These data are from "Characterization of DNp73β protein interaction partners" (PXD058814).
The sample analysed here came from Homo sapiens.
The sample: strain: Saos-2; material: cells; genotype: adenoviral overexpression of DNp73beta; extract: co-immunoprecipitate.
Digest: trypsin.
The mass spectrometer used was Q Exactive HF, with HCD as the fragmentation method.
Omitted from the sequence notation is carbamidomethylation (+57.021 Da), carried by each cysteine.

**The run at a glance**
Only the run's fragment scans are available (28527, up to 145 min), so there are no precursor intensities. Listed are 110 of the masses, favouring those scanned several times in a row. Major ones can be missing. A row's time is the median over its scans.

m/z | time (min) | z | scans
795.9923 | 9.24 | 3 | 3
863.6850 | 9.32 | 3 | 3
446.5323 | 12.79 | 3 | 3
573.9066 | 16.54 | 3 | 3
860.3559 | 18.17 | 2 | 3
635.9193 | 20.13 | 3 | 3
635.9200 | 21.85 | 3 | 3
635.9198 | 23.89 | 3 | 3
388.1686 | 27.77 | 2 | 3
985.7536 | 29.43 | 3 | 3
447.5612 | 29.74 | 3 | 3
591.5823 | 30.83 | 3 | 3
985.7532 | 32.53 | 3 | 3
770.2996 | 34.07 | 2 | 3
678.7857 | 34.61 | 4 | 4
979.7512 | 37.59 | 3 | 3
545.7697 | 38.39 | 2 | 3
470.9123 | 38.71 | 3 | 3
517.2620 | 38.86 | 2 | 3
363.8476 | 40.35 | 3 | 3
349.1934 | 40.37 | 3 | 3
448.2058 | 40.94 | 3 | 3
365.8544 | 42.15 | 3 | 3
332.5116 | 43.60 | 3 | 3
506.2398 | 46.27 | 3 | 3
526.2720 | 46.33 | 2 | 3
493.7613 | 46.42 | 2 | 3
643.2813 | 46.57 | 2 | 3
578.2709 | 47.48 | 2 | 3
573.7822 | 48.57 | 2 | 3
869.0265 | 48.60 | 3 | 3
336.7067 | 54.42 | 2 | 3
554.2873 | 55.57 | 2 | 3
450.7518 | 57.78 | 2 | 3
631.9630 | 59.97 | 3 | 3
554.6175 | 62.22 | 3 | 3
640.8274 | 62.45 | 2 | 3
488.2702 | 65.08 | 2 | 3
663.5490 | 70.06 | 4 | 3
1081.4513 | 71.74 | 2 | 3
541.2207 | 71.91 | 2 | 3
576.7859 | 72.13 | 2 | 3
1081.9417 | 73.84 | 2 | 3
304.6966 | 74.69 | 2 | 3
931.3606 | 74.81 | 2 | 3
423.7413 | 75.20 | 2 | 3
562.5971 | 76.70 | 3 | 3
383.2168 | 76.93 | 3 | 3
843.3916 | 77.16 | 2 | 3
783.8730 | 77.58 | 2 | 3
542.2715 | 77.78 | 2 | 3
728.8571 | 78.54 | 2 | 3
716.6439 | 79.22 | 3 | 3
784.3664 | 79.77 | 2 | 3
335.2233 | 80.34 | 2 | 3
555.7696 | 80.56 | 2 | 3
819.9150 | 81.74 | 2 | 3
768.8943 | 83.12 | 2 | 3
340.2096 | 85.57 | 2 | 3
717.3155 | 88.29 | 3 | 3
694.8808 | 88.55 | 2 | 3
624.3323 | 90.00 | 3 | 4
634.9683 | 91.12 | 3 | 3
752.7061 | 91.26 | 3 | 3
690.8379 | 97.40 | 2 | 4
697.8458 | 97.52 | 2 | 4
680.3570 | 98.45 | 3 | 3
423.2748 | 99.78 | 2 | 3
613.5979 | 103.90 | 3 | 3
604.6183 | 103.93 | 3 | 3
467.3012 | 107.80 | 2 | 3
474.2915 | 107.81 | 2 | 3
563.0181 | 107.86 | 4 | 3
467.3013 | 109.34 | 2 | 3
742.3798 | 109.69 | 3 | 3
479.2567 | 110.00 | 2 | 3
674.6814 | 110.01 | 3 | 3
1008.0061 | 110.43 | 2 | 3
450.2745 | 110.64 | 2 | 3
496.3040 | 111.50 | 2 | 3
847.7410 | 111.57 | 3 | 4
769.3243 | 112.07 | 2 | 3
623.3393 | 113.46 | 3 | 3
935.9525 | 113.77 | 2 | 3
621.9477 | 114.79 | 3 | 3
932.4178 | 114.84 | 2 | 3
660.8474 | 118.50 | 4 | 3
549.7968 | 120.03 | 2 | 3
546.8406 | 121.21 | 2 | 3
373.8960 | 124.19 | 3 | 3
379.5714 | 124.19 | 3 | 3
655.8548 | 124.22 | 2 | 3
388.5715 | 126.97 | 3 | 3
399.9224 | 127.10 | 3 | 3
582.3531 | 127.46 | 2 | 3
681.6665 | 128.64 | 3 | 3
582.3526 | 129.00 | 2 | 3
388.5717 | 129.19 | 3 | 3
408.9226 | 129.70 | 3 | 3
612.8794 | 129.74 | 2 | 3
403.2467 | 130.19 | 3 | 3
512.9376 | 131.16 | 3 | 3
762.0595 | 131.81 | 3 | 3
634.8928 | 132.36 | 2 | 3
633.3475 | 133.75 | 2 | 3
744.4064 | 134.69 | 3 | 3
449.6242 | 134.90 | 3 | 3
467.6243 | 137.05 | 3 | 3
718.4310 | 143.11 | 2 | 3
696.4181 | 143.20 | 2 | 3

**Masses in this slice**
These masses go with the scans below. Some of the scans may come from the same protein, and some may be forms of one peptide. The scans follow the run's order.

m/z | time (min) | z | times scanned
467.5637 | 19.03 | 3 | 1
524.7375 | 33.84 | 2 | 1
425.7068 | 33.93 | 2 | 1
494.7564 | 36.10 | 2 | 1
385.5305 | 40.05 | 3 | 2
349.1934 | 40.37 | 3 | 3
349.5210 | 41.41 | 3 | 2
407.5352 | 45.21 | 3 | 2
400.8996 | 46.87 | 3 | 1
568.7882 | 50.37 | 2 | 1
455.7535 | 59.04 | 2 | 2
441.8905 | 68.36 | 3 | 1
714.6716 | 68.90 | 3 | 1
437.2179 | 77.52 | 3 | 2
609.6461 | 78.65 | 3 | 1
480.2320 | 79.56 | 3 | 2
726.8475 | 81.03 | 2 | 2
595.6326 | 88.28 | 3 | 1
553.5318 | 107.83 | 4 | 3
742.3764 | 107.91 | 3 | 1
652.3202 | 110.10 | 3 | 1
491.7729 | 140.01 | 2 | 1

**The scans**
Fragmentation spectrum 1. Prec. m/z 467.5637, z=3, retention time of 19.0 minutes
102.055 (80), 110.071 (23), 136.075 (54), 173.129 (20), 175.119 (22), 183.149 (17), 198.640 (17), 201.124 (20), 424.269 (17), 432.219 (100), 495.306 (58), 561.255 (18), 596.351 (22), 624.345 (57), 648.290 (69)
Peaks accounted for: 102.055: immonium E; 175.119: y1; 424.269: b4; 432.219: y3; 495.306: b5; 561.255: y4; 596.351: a6; 624.345: b6; 648.290: y5
Possible sequences:
1) GRPLAEESEQER (confident)
From: Solute carrier family 35 member F6 (SLC35F6, Q8N357)

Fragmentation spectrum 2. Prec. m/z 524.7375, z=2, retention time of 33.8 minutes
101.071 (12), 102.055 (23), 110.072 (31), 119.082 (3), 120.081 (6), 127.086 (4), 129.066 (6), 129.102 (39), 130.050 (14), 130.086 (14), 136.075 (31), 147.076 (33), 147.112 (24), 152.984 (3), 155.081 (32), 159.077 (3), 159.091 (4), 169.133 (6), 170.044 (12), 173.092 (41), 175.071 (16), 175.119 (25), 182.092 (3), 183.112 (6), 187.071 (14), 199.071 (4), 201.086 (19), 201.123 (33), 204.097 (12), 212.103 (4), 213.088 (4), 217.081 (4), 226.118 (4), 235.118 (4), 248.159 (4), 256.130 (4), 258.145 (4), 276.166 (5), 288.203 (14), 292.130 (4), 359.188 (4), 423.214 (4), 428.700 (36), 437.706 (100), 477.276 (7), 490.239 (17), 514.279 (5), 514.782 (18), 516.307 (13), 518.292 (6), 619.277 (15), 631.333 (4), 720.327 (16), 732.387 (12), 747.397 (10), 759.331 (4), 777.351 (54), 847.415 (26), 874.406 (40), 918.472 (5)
Peaks accounted for: 102.055: immonium E; 147.076: a2; 159.091: immonium W; 175.071: b2; 175.119: y1; 256.130: internal PGT; 428.700: y7-H2O^2; 437.706: y7^2; 490.239: y3; 619.277: y4; 720.327: y5; 759.331: y6-H2O; 777.351: y6; 874.406: y7
Possible sequences:
1) SSPGTEWER (confident)
From: Clathrin light chain A (CLTA, P09496)

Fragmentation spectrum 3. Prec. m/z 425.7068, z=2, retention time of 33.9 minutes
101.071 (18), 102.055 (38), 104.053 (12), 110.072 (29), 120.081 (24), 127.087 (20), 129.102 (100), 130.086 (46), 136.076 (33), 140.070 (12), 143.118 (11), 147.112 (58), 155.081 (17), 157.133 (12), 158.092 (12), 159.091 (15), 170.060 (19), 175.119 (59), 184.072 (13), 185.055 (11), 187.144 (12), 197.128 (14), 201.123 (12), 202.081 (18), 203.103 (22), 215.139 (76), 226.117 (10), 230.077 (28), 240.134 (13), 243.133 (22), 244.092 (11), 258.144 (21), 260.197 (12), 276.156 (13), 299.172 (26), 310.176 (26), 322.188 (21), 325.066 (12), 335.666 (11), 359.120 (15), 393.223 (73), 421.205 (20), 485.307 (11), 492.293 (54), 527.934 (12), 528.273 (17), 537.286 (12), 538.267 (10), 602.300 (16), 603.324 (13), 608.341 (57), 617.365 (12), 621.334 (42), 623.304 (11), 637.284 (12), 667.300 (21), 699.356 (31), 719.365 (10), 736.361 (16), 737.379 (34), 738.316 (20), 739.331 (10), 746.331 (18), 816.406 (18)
Peaks accounted for: 102.055: immonium E; 120.081: immonium F; 158.092: y1-NH3; 175.119: y1; 202.081: a2; 230.077: b2; 322.188: y2; 359.120: b3; 393.223: y3; 492.293: y4; 603.324: y5-H2O; 621.334: y5; 736.361: y6
Possible sequences:
1) NDEVAFR (confident)
From: Small ribosomal subunit protein eS1 (RPS3A, P61247)

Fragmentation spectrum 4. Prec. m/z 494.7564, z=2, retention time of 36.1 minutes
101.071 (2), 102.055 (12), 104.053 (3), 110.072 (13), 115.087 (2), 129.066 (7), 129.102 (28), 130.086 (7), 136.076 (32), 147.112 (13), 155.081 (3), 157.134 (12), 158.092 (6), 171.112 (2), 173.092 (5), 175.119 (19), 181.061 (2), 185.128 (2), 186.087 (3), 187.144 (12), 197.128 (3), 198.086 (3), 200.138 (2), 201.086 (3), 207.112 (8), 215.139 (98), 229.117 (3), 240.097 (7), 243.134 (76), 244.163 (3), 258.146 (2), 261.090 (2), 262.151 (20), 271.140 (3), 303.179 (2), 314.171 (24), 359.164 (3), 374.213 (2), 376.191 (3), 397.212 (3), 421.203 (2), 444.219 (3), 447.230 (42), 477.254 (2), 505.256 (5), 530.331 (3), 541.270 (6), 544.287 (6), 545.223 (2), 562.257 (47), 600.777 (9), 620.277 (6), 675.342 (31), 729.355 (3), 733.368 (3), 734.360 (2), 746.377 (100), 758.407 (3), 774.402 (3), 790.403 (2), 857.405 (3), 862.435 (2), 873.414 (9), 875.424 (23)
Peaks accounted for: 102.055: immonium E; 157.134: internal AL-CO; 158.092: y1-NH3; 173.092: internal EA-CO; 175.119: y1; 185.128: internal AL; 186.087: internal AN; 201.086: internal EA; 215.139: a2; 229.117: internal LD; 243.134: b2; 262.151: y2; 314.171: b3; 359.164: y3-NH3; 376.191: y3; 447.230: y4; 562.257: y5; 675.342: y6; 729.355: y7-NH3; 746.377: y7; 857.405: y8-H2O; 875.424: y8
Possible sequences:
1) LEALDANSR (confident)
From: Clathrin light chain A (CLTA, P09496)

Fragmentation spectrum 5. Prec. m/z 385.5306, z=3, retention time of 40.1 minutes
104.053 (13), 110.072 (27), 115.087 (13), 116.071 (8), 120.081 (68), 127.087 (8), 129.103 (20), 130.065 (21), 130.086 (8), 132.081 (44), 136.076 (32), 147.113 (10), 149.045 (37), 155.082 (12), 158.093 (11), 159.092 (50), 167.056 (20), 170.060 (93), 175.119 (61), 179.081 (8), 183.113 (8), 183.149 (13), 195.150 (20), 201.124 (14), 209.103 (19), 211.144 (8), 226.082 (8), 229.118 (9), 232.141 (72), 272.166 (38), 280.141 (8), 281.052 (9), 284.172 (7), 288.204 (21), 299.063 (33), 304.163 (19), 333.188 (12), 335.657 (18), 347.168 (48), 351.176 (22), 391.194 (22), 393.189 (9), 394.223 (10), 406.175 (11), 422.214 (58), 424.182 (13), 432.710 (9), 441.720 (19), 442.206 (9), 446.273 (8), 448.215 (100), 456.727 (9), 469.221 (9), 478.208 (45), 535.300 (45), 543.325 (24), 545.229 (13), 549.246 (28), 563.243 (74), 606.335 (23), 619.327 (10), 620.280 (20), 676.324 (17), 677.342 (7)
Peaks accounted for: 136.076: immonium Y; 158.093: y1-NH3; 159.092: b3^2; 175.119: y1; 280.141: y7^3; 304.163: y2; 391.194: y3
Possible sequences:
1) TKSYGNISER (probable)
From: Polypeptide N-acetylgalactosaminyltransferase 11 (GALNT11, Q8NCW6)

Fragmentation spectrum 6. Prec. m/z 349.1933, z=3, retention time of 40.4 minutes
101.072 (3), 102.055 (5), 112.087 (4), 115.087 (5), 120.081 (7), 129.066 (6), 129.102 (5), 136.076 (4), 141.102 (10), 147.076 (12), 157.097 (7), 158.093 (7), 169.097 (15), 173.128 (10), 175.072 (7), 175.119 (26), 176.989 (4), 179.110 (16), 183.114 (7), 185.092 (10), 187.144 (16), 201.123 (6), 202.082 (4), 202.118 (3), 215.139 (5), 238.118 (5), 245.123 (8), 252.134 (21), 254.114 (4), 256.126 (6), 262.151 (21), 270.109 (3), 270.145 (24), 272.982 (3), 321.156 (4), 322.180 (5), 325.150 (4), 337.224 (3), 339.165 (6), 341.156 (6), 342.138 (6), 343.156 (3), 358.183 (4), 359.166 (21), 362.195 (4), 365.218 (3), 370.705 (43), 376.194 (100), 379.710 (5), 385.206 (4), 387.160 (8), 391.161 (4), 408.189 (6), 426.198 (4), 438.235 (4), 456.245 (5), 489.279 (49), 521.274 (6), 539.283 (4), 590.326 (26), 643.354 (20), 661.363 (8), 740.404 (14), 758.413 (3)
Peaks accounted for: 112.087: immonium R-NH3; 141.102: internal PA-CO; 147.076: internal SS-CO; 157.097: internal SP-CO; 158.093: y1-NH3; 169.097: internal PA; 173.128: a2; 175.072: internal SS; 175.119: y1; 183.114: b2-H2O; 185.092: internal SP; 187.144: internal TL-CO; 201.123: b2; 202.082: internal NS; 215.139: internal TL; 245.123: y2-NH3; 262.151: y2; 270.145: b3-H2O; 322.180: y6-H2O^2; 358.183: y3-H2O; 359.166: y3-NH3; 370.705: y7-H2O^2; 376.194: y3; 379.710: y7^2; 385.206: b4; 438.235: b5-H2O; 456.245: b5; 489.279: y4; 539.283: b6-H2O; 590.326: y5; 643.354: y6-H2O; 661.363: y6; 740.404: y7-H2O; 758.413: y7
Possible sequences:
1) LSSPATLNSR (confident)
From: Trypsin (P00761, Sus scrofa), a common contaminant

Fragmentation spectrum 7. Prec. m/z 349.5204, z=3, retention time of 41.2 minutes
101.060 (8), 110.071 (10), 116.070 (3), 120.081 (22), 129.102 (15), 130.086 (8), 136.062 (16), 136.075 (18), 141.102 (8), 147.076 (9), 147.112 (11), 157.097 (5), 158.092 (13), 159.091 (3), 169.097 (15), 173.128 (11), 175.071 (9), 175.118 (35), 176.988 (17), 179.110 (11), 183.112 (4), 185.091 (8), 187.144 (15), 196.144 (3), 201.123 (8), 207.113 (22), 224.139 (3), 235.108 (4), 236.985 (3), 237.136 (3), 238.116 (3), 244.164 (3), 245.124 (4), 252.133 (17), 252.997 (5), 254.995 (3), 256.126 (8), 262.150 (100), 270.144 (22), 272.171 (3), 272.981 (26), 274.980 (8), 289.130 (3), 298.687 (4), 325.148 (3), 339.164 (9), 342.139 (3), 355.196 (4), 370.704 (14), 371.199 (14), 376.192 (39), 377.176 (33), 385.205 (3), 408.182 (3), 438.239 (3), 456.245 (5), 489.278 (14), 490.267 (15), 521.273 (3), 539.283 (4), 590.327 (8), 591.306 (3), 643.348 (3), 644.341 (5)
Against scan 6, the neutral mass is about 0.98 Da heavier. The peaks in common include that scan's b2, b4, b5, y1 and y2. Shifted by that mass: scan 6's y3 to 377.176, y4 to 490.267, y5 to 591.306.
Peaks accounted for: 158.092: y1-NH3; 173.128: a2; 175.118: y1; 183.112: b2-H2O; 201.123: b2; 238.116: internal SPA-H2O; 245.124: y2-NH3; 256.126: internal SPA; 262.150: y2; 270.144: b3-H2O; 371.199: y7-H2O^2; 377.176: y3; 385.205: b4; 438.239: b5-H2O; 456.245: b5; 490.267: y4; 539.283: b6-H2O; 591.306: y5; 644.341: y6-H2O
Possible sequences:
1) LSSPATLN[+0.9840]SR (probable)
From: Trypsin (P00761, Sus scrofa), a common contaminant

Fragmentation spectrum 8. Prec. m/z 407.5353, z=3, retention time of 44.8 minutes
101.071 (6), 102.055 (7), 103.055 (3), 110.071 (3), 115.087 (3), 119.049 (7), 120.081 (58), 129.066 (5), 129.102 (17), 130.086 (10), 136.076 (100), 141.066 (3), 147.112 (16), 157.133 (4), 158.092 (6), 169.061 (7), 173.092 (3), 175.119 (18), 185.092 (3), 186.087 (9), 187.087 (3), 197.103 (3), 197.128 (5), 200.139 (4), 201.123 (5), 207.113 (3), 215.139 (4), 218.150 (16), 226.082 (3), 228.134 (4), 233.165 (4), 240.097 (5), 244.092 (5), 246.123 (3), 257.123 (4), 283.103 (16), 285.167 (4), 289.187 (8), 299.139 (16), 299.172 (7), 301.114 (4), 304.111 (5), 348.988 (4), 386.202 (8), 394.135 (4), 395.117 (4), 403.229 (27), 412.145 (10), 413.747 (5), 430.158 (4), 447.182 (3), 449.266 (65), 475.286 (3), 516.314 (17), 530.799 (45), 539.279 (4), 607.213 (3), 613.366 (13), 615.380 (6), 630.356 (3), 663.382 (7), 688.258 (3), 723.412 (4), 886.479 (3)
Peaks accounted for: 101.071: immonium Q; 102.055: a1; 120.081: immonium F; 129.102: y1-H2O; 130.086: y1-NH3; 147.112: y1; 169.061: b2-H2O; 200.139: y2-H2O; 201.123: y2-NH3; 218.150: y2; 257.123: internal NAA; 283.103: b3-H2O; 289.187: y3; 299.172: internal INA; 301.114: b3; 386.202: y4-NH3; 403.229: y4; 412.145: b4-H2O; 430.158: b4; 516.314: y5; 663.382: y6; 688.258: b6-NH3
Possible sequences:
1) EGNEQFINAAK (confident)
From: Trypsin (P00761, Sus scrofa) (or a close relative), a common contaminant

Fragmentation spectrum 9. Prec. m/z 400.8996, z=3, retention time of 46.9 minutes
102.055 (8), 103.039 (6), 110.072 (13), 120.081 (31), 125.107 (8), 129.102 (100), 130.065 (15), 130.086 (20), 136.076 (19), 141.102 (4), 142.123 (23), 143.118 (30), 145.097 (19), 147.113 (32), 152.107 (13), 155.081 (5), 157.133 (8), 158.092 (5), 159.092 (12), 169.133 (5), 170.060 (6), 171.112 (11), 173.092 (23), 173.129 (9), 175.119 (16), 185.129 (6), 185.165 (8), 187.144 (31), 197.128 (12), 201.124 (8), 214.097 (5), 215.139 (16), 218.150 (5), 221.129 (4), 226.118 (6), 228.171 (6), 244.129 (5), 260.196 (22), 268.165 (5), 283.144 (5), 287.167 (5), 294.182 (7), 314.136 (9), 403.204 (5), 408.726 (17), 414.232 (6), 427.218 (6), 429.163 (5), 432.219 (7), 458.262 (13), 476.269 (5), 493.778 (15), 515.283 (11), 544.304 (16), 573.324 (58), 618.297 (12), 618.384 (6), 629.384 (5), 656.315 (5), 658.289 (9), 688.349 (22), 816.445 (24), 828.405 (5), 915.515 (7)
Peaks accounted for: 102.055: immonium E; 129.102: y1-H2O; 130.086: y1-NH3; 147.113: y1; 187.144: y3^2; 197.128: b2-H2O; 215.139: b2; 260.196: y2; 268.165: b3-H2O; 458.262: y8^2; 493.778: y9^2; 828.405: b8; 915.515: y8
Possible sequences:
1) TIAEGENLLLK (confident)
From: Dystonin (DST, Q03001)

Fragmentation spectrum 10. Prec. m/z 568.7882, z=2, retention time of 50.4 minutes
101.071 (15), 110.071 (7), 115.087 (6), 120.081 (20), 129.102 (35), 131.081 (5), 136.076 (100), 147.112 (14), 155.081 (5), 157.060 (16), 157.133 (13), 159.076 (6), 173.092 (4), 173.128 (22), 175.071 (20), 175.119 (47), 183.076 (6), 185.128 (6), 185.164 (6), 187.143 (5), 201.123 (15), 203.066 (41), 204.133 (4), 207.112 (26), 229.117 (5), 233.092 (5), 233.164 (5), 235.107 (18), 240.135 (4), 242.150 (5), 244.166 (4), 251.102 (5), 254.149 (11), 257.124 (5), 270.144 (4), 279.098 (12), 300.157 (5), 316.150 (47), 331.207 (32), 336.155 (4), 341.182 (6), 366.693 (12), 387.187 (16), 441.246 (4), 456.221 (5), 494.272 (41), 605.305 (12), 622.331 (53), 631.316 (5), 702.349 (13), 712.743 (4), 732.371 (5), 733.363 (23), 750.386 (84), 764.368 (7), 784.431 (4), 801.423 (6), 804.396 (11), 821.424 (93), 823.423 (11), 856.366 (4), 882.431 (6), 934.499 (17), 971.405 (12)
Peaks accounted for: 101.071: immonium Q; 136.076: immonium Y; 157.133: internal LA-CO; 175.071: a2; 175.119: y1; 185.128: internal LA; 201.123: internal DL-CO; 203.066: b2; 229.117: internal DL; 257.124: internal QQ; 300.157: internal DLA; 316.150: b3; 331.207: y3; 387.187: b4; 441.246: internal LAQQ; 494.272: y4; 605.305: y5-NH3; 622.331: y5; 733.363: y6-NH3; 750.386: y6; 804.396: y7-NH3; 821.424: y7; 934.499: y8
Possible sequences:
1) SDLAQQYGVR (confident)
From: Protein disulfide-isomerase (P4HB, P07237)

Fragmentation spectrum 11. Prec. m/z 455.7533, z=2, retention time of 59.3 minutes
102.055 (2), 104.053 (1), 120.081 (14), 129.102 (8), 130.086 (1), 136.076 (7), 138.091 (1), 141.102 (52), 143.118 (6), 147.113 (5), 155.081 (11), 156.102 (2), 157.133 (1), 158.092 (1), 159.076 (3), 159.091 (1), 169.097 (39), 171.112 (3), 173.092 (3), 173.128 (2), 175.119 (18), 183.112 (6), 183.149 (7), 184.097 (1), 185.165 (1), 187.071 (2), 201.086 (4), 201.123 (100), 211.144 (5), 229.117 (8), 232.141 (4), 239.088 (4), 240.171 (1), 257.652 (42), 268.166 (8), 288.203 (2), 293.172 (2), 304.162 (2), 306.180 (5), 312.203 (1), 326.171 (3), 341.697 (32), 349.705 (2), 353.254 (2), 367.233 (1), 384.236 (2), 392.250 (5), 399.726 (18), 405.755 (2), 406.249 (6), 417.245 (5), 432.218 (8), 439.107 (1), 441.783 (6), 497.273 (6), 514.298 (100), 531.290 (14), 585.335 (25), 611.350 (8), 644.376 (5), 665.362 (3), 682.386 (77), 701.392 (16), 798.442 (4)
Peaks accounted for: 102.055: immonium E; 141.102: internal PA-CO; 158.092: y1-NH3; 169.097: internal PA; 175.119: y1; 183.149: internal LP-CO; 201.123: a2; 211.144: internal LP; 229.117: b2; 257.652: y4^2; 293.172: y5^2; 304.162: y2; 326.171: b3; 341.697: y6^2; 417.245: y3; 497.273: y4-NH3; 514.298: y4; 585.335: y5; 665.362: y6-NH3; 682.386: y6
Possible sequences:
1) DLPAPIER (probable)

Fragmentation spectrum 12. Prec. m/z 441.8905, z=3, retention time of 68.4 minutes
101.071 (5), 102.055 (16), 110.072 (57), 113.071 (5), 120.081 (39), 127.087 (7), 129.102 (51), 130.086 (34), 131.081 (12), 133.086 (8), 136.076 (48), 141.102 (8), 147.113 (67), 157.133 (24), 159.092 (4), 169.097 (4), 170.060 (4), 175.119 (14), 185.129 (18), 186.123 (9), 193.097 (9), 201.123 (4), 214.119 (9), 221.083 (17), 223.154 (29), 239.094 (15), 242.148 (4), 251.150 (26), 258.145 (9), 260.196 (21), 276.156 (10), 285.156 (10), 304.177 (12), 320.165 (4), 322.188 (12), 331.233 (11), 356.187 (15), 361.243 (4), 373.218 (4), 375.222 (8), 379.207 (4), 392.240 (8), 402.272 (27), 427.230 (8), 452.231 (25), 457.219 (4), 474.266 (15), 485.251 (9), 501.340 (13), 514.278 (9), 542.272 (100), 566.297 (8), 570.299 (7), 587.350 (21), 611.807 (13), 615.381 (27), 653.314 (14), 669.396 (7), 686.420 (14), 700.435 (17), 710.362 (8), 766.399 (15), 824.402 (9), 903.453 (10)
Peaks accounted for: 102.055: immonium E; 110.072: immonium H; 129.102: y1-H2O; 130.086: y1-NH3; 131.081: a2; 136.076: immonium Y; 147.113: y1; 258.145: y2-H2O; 276.156: y2; 375.222: y3; 452.231: y7^2; 457.219: internal GYVH; 611.807: y10^2; 653.314: y5; 766.399: y6; 903.453: y7
Possible sequences:
1) TGYVHIYDVEK (confident)
From: Kelch-like protein 22 (KLHL22, Q53GT1)

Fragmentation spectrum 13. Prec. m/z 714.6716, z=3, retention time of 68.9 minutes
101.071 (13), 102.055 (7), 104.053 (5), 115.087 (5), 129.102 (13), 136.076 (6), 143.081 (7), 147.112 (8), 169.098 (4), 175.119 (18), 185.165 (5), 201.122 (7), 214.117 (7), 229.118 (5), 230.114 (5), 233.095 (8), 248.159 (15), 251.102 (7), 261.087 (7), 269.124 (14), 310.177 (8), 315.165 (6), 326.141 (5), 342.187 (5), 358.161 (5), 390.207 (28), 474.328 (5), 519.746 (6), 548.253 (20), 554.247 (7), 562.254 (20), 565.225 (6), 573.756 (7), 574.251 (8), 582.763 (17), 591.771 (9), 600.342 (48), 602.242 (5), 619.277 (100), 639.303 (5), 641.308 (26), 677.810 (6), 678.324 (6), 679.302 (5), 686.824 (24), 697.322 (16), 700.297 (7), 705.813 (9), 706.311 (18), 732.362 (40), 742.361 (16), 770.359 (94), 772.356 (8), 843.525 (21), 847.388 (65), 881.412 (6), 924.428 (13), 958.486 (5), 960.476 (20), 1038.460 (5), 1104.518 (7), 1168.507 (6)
Peaks accounted for: 101.071: a2; 102.055: immonium E; 104.053: immonium M; 169.098: internal PA; 175.119: y1; 201.122: internal SL; 229.118: internal LD; 233.095: internal ME-CO; 261.087: internal ME; 269.124: internal PGN; 342.187: b4; 390.207: y4; 519.746: b11^2; 548.253: b12^2; 562.254: y6; 582.763: b13-H2O^2; 591.771: b13^2; 602.242: y7-NH3; 619.277: y7; 639.303: b14-H2O^2; 641.308: b7; 677.810: y15-H2O^2; 686.824: y15^2; 705.813: b15^2; 732.362: y8; 742.361: a8; 770.359: b8; 847.388: y9; 924.428: b10; 960.476: y10; 1038.460: b11; 1104.518: y12
Possible sequences:
1) AGGRPAMEPGNGSLDLGGDSAGR (confident)
From: Heterogeneous nuclear ribonucleoprotein U (HNRNPU, Q00839)

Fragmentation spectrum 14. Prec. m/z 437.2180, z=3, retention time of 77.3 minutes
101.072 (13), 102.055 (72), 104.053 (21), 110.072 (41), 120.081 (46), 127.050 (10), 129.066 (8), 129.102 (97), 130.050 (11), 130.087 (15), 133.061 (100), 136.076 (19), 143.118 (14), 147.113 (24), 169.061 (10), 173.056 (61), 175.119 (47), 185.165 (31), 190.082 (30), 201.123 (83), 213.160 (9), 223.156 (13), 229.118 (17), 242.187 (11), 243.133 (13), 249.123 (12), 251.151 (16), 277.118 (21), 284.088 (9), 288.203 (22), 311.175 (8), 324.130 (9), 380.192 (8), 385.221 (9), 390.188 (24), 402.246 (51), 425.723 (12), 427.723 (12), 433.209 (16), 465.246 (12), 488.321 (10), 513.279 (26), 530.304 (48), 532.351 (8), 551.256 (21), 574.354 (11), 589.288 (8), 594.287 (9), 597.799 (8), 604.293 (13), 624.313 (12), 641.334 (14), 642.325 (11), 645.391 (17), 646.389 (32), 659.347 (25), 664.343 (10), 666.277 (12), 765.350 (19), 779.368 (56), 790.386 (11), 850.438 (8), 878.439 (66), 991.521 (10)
Peaks accounted for: 102.055: immonium E; 110.072: immonium H; 133.061: y1; 143.118: a2; 173.056: y2-NH3; 190.082: y2; 324.130: internal GEH; 390.188: b7^2; 551.256: b5; 664.343: b6; 779.368: b7; 850.438: a8; 878.439: b8; 991.521: b9
Possible sequences:
1) LGEHNIDVLEGN (confident)
From: Trypsin (P00761, Sus scrofa), a common contaminant

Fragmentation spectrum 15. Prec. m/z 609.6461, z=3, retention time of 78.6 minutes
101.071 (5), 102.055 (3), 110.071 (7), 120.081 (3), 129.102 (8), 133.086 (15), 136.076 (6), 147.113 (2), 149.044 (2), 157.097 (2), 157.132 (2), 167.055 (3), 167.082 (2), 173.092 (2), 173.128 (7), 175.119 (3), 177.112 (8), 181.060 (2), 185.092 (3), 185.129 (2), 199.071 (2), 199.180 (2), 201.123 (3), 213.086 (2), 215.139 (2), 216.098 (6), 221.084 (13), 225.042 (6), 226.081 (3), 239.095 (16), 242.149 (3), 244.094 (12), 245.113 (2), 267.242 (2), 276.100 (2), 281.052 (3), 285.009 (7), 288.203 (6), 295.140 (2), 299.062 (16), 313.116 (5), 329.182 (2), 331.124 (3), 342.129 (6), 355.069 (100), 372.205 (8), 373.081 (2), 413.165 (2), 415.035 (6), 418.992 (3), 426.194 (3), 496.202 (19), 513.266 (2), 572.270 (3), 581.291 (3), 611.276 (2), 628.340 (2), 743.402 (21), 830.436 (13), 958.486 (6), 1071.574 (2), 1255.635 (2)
Peaks accounted for: 101.071: immonium Q; 102.055: immonium E; 175.119: y1; 216.098: a2; 226.081: b2-H2O; 244.094: b2; 288.203: y2; 313.116: b3-H2O; 329.182: internal SLQ; 331.124: b3; 372.205: y6^2; 426.194: b4-H2O; 513.266: internal PSLQS; 572.270: b5; 628.340: y11^2; 743.402: y6; 830.436: y7; 958.486: y8; 1071.574: y9
Possible sequences:
1) NESLQPSLQSPQTELR (confident)
From: Kelch-like protein 22 (KLHL22, Q53GT1)

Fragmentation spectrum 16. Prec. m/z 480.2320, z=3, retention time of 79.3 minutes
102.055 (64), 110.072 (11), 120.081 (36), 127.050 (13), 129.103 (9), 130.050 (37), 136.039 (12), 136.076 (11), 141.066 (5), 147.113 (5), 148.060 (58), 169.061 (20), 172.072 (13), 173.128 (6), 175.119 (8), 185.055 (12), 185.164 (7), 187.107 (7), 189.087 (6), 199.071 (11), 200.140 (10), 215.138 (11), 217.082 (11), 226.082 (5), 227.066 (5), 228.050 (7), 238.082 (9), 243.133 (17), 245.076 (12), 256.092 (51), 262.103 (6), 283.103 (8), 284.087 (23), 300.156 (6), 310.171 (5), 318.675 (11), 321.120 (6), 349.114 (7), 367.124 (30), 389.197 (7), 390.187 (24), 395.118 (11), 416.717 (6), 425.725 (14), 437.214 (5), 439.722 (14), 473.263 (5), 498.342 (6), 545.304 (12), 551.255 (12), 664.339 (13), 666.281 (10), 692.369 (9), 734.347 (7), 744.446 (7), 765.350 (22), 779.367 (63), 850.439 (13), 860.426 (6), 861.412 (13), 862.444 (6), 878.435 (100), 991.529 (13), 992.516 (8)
Against scan 14, this peptide measures about 129.04 Da heavier. Shared peaks include that scan's b5, b6, b7, b7^2 and b8. Moved by the same mass: that scan's y1 to 262.103 (y2 here).
Peaks accounted for: 102.055: immonium E; 110.072: immonium H; 130.050: y1-H2O; 148.060: y1; 245.076: y2-NH3; 262.103: y2; 300.156: b3; 390.187: b7^2; 437.214: b4; 439.722: b8^2; 551.255: b5; 664.339: b6; 779.367: b7; 850.439: a8; 860.426: b8-H2O; 861.412: b8-NH3; 878.435: b8
Possible sequences:
1) LGEHNIDVLEGNE (confident)
From: Trypsin (P00761, Sus scrofa), a common contaminant

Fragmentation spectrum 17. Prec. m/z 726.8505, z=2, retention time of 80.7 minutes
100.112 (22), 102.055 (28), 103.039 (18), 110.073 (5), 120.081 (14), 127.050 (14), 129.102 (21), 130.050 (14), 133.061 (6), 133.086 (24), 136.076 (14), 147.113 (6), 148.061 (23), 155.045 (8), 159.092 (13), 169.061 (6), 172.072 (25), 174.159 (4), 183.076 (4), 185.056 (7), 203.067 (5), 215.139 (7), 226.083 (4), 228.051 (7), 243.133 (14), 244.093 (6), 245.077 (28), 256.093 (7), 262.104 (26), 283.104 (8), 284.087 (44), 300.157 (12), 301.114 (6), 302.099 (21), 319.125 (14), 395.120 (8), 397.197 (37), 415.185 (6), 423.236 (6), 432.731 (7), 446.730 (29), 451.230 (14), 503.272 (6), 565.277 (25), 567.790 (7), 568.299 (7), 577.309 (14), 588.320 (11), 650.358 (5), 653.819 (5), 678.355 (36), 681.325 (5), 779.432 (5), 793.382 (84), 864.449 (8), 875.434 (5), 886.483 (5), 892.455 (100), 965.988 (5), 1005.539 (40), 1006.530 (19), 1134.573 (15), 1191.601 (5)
Peaks accounted for: 102.055: immonium E; 110.073: immonium H; 130.050: y1-H2O; 148.061: y1; 172.072: internal GN; 215.139: internal IE-CO; 243.133: internal IE; 244.093: y2-H2O; 245.077: y2-NH3; 262.104: y2; 300.157: b3; 301.114: y3-H2O; 302.099: y3-NH3; 319.125: y3; 397.197: b7^2; 446.730: b8^2; 503.272: b9^2; 567.790: b10^2; 793.382: b7; 875.434: b8-NH3; 892.455: b8; 1005.539: b9; 1134.573: b10; 1191.601: b11
Possible sequences:
1) LGEHNIEVLEGNE (confident)
From: Serine protease 1 (PRSS1, P07477) (or a close relative)

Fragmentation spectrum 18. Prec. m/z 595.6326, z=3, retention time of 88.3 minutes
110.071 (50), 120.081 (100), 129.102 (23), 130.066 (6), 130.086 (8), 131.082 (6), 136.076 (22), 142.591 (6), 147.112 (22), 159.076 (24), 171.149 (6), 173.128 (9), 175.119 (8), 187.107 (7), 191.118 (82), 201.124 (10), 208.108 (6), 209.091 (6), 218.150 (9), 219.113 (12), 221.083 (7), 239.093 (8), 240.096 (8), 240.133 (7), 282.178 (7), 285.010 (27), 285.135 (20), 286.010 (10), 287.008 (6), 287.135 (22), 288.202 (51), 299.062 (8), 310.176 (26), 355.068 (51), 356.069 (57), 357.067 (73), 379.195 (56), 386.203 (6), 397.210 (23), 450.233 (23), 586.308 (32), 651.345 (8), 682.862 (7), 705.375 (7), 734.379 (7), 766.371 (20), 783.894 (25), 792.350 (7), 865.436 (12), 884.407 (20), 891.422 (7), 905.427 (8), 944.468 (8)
Peaks accounted for: no ion series assigned
Possible sequences: no peptide assigned

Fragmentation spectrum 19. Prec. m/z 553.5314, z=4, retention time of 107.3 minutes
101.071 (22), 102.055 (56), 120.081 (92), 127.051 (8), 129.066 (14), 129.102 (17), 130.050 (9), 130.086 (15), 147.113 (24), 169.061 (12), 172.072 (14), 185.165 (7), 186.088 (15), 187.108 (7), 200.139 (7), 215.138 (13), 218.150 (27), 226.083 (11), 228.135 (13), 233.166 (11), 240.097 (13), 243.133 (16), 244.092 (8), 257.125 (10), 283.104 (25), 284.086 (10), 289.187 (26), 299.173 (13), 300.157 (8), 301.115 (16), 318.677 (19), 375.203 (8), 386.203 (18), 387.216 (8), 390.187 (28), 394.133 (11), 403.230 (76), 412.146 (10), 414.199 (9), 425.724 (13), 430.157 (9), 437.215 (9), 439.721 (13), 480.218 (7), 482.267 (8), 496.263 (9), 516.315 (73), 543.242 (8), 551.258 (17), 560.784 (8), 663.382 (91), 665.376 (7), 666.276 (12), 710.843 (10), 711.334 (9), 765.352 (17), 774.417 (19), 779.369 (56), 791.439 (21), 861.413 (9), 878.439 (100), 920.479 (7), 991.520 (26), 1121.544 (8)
Against scan 16, the neutral mass is about 772.42 Da heavier. The peaks in common include scan 16's b3, b4, b5, b7, b7^2, b8 and b8^2. Shifted by that mass: that scan's y1 to 920.479 (y8 here).
Peaks accounted for: 101.071: immonium Q; 102.055: immonium E; 120.081: immonium F; 129.102: y1-H2O; 130.086: y1-NH3; 147.113: y1; 172.072: internal GN; 186.088: internal NA; 200.139: y2-H2O; 215.138: internal LE-CO; 218.150: y2; 226.083: internal NE-H2O; 228.135: internal NI; 243.133: internal LE; 244.092: internal NE; 257.125: internal NAA; 283.104: internal EGN-H2O; 289.187: y3; 299.173: internal INA; 300.157: b3; 301.115: internal EGN; 375.203: internal FIN; 386.203: y4-NH3; 390.187: b7^2; 403.230: y4; 414.199: internal LEGN; 430.157: internal EGNE; 437.215: b4; 439.721: b8^2; 480.218: internal HNID; 496.263: b9^2; 516.315: y5; 551.258: b5; 560.784: b10^2; 663.382: y6; 710.843: b13^2; 774.417: y7-NH3; 779.369: b7; 791.439: y7; 861.413: b8-NH3; 878.439: b8; 920.479: y8; 991.520: b9
Possible sequences:
1) LGEHNIDVLEGNEQFINAAK (confident)
From: Trypsin (P00761, Sus scrofa), a common contaminant

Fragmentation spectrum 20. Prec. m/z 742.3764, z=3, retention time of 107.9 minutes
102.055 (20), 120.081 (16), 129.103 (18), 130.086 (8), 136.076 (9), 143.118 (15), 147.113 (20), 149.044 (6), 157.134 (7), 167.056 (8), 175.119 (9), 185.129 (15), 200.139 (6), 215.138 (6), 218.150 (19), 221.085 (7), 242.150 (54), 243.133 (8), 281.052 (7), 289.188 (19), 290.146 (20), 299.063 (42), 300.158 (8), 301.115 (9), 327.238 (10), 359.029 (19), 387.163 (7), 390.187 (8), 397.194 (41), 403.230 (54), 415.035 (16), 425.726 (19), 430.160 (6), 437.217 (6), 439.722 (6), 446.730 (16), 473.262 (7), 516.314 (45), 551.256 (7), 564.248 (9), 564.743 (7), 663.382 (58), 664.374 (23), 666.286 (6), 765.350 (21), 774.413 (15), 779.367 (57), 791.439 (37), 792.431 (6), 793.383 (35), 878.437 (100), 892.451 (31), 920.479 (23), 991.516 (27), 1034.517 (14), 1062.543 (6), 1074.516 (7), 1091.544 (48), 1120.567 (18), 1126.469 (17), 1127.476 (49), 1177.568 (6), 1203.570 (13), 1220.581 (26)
Against scan 17, this peptide measures about 772.42 Da heavier. Recurring here: that scan's b3, b7, b7^2, b8 and b8^2. Shifted by that mass: scan 17's y1 to 920.479 (y8 here), y2 to 1034.517 (y9 here), y3 to 1091.544 (y10 here).
Peaks accounted for: 102.055: immonium E; 120.081: immonium F; 129.103: y1-H2O; 130.086: y1-NH3; 143.118: a2; 147.113: y1; 200.139: y2-H2O; 215.138: internal IE-CO; 218.150: y2; 243.133: internal IE; 289.188: y3; 300.158: b3; 301.115: internal EGN; 397.194: b7^2; 403.230: y4; 437.217: b4; 446.730: b8^2; 516.314: y5; 551.256: b5; 663.382: y6; 774.413: y7-NH3; 791.439: y7; 793.383: b7; 892.451: b8; 920.479: y8; 1034.517: y9; 1074.516: y10-NH3; 1091.544: y10; 1203.570: y11-NH3; 1220.581: y11
Possible sequences:
1) LGEHNIEVLEGNEQFINAAK (confident)
From: Serine protease 1 (PRSS1, P07477) (or a close relative)

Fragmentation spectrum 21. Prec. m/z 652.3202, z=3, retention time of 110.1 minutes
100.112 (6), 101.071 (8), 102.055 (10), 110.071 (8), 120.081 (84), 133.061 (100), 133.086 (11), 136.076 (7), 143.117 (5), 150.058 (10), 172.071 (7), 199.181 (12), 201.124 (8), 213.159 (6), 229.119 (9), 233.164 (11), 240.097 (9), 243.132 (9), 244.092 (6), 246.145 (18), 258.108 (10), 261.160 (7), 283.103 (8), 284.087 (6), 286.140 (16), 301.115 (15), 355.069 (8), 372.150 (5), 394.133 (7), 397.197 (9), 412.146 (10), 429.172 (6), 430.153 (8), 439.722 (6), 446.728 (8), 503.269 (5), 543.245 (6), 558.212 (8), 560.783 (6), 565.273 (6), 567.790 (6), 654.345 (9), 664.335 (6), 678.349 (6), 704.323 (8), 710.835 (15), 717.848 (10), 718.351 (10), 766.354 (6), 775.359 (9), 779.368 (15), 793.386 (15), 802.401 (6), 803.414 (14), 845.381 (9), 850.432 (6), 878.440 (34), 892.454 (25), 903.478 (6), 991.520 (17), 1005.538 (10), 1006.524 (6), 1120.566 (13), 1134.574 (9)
Compared with scan 20, the neutral mass is about 270.17 Da lighter. The peaks in common include that scan's b7, b7^2, b8 and b8^2. Moved by the same mass: scan 20's y4 to 133.061 (y1 here), y5 to 246.145 (y2 here).
Peaks accounted for: 101.071: immonium Q; 102.055: immonium E; 110.071: immonium H; 120.081: immonium F; 133.061: y1; 143.117: a2; 172.071: internal GN; 213.159: internal VL; 229.119: y2-NH3; 233.164: internal FI-CO; 240.097: internal EQ-H2O; 243.132: internal IE; 244.092: internal NE; 246.145: y2; 258.108: internal EQ; 261.160: internal FI; 283.103: internal EGN-H2O; 301.115: internal EGN; 372.150: internal NEQ; 397.197: b7^2; 429.172: internal GNEQ; 430.153: internal EGNE; 446.728: b8^2; 503.269: b9^2; 567.790: b10^2; 664.335: b6; 717.848: b13^2; 718.351: b13^2 iso1; 775.359: b7-H2O; 793.386: b7; 892.454: b8; 1005.538: b9; 1134.574: b10
Possible sequences:
1) LGEHNIEVLEGNEQFIN (confident)
From: Serine protease 1 (PRSS1, P07477) (or a close relative)

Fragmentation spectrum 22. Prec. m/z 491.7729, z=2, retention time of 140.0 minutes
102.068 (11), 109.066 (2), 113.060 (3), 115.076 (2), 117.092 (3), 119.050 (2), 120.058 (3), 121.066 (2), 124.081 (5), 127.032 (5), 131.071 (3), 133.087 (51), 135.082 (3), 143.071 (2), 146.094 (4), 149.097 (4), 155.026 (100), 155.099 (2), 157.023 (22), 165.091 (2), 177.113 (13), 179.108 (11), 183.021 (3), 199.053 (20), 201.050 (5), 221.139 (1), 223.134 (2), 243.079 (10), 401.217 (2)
Peaks accounted for: no ion series assigned
Possible sequences: none found

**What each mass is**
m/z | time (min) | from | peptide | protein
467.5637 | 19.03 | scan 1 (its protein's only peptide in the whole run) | GRPLAEESEQER | SLC35F6 (rests on one peptide)
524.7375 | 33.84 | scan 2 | SSPGTEWER | CLTA
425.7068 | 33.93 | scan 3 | NDEVAFR | RPS3A
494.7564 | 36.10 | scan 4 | LEALDANSR | CLTA
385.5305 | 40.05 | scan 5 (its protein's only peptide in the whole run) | TKSYGNISER | GALNT11 (rests on one peptide)
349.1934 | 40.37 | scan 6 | LSSPATLNSR | Trypsin (P00761) of Sus scrofa, a contaminant
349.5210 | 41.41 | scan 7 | LSSPATLN[+0.9840]SR | Trypsin (P00761) of Sus scrofa, a contaminant
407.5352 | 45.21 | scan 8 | EGNEQFINAAK | Trypsin (P00761) of Sus scrofa (or a close relative), a contaminant
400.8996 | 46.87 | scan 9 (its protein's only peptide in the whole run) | TIAEGENLLLK | DST (rests on one peptide)
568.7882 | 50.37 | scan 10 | SDLAQQYGVR | P4HB
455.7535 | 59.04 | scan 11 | DLPAPIER | -
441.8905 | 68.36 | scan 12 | TGYVHIYDVEK | KLHL22
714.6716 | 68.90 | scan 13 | AGGRPAMEPGNGSLDLGGDSAGR | HNRNPU
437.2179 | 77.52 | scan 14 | LGEHNIDVLEGN | Trypsin (P00761) of Sus scrofa, a contaminant
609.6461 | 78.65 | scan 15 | NESLQPSLQSPQTELR | KLHL22
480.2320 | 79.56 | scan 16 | LGEHNIDVLEGNE | Trypsin (P00761) of Sus scrofa, a contaminant
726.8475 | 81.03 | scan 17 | LGEHNIEVLEGNE | PRSS1 (or a close relative)
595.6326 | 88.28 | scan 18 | unassigned | -
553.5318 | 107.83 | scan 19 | LGEHNIDVLEGNEQFINAAK | Trypsin (P00761) of Sus scrofa, a contaminant
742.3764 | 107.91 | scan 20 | LGEHNIEVLEGNEQFINAAK | PRSS1 (or a close relative)
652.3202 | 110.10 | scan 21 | LGEHNIEVLEGNEQFIN | PRSS1 (or a close relative)
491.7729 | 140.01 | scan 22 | unassigned | -

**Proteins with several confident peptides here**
- Scans 2 and 4: 2 peptides of Clathrin light chain A (CLTA, P09496). These scans cover residues 121-129 and 205-213 of its 248 residues.
- Scans 6, 7, 8, 14, 16 and 19: 5 peptides of Trypsin (P00761, Sus scrofa), a common contaminant. These scans cover residues 58-77 and 98-107 of its 231 residues. 1 of the peptides could also come from a close relative.
- Scans 12 and 15: 2 peptides of Kelch-like protein 22 (KLHL22, Q53GT1). These scans cover residues 279-294 and 560-570 of its 634 residues.
- Scans 17, 20 and 21: 3 peptides of Serine protease 1 (PRSS1, P07477). These scans cover residues 73-92 of its 247 residues. Each could also come from a close relative.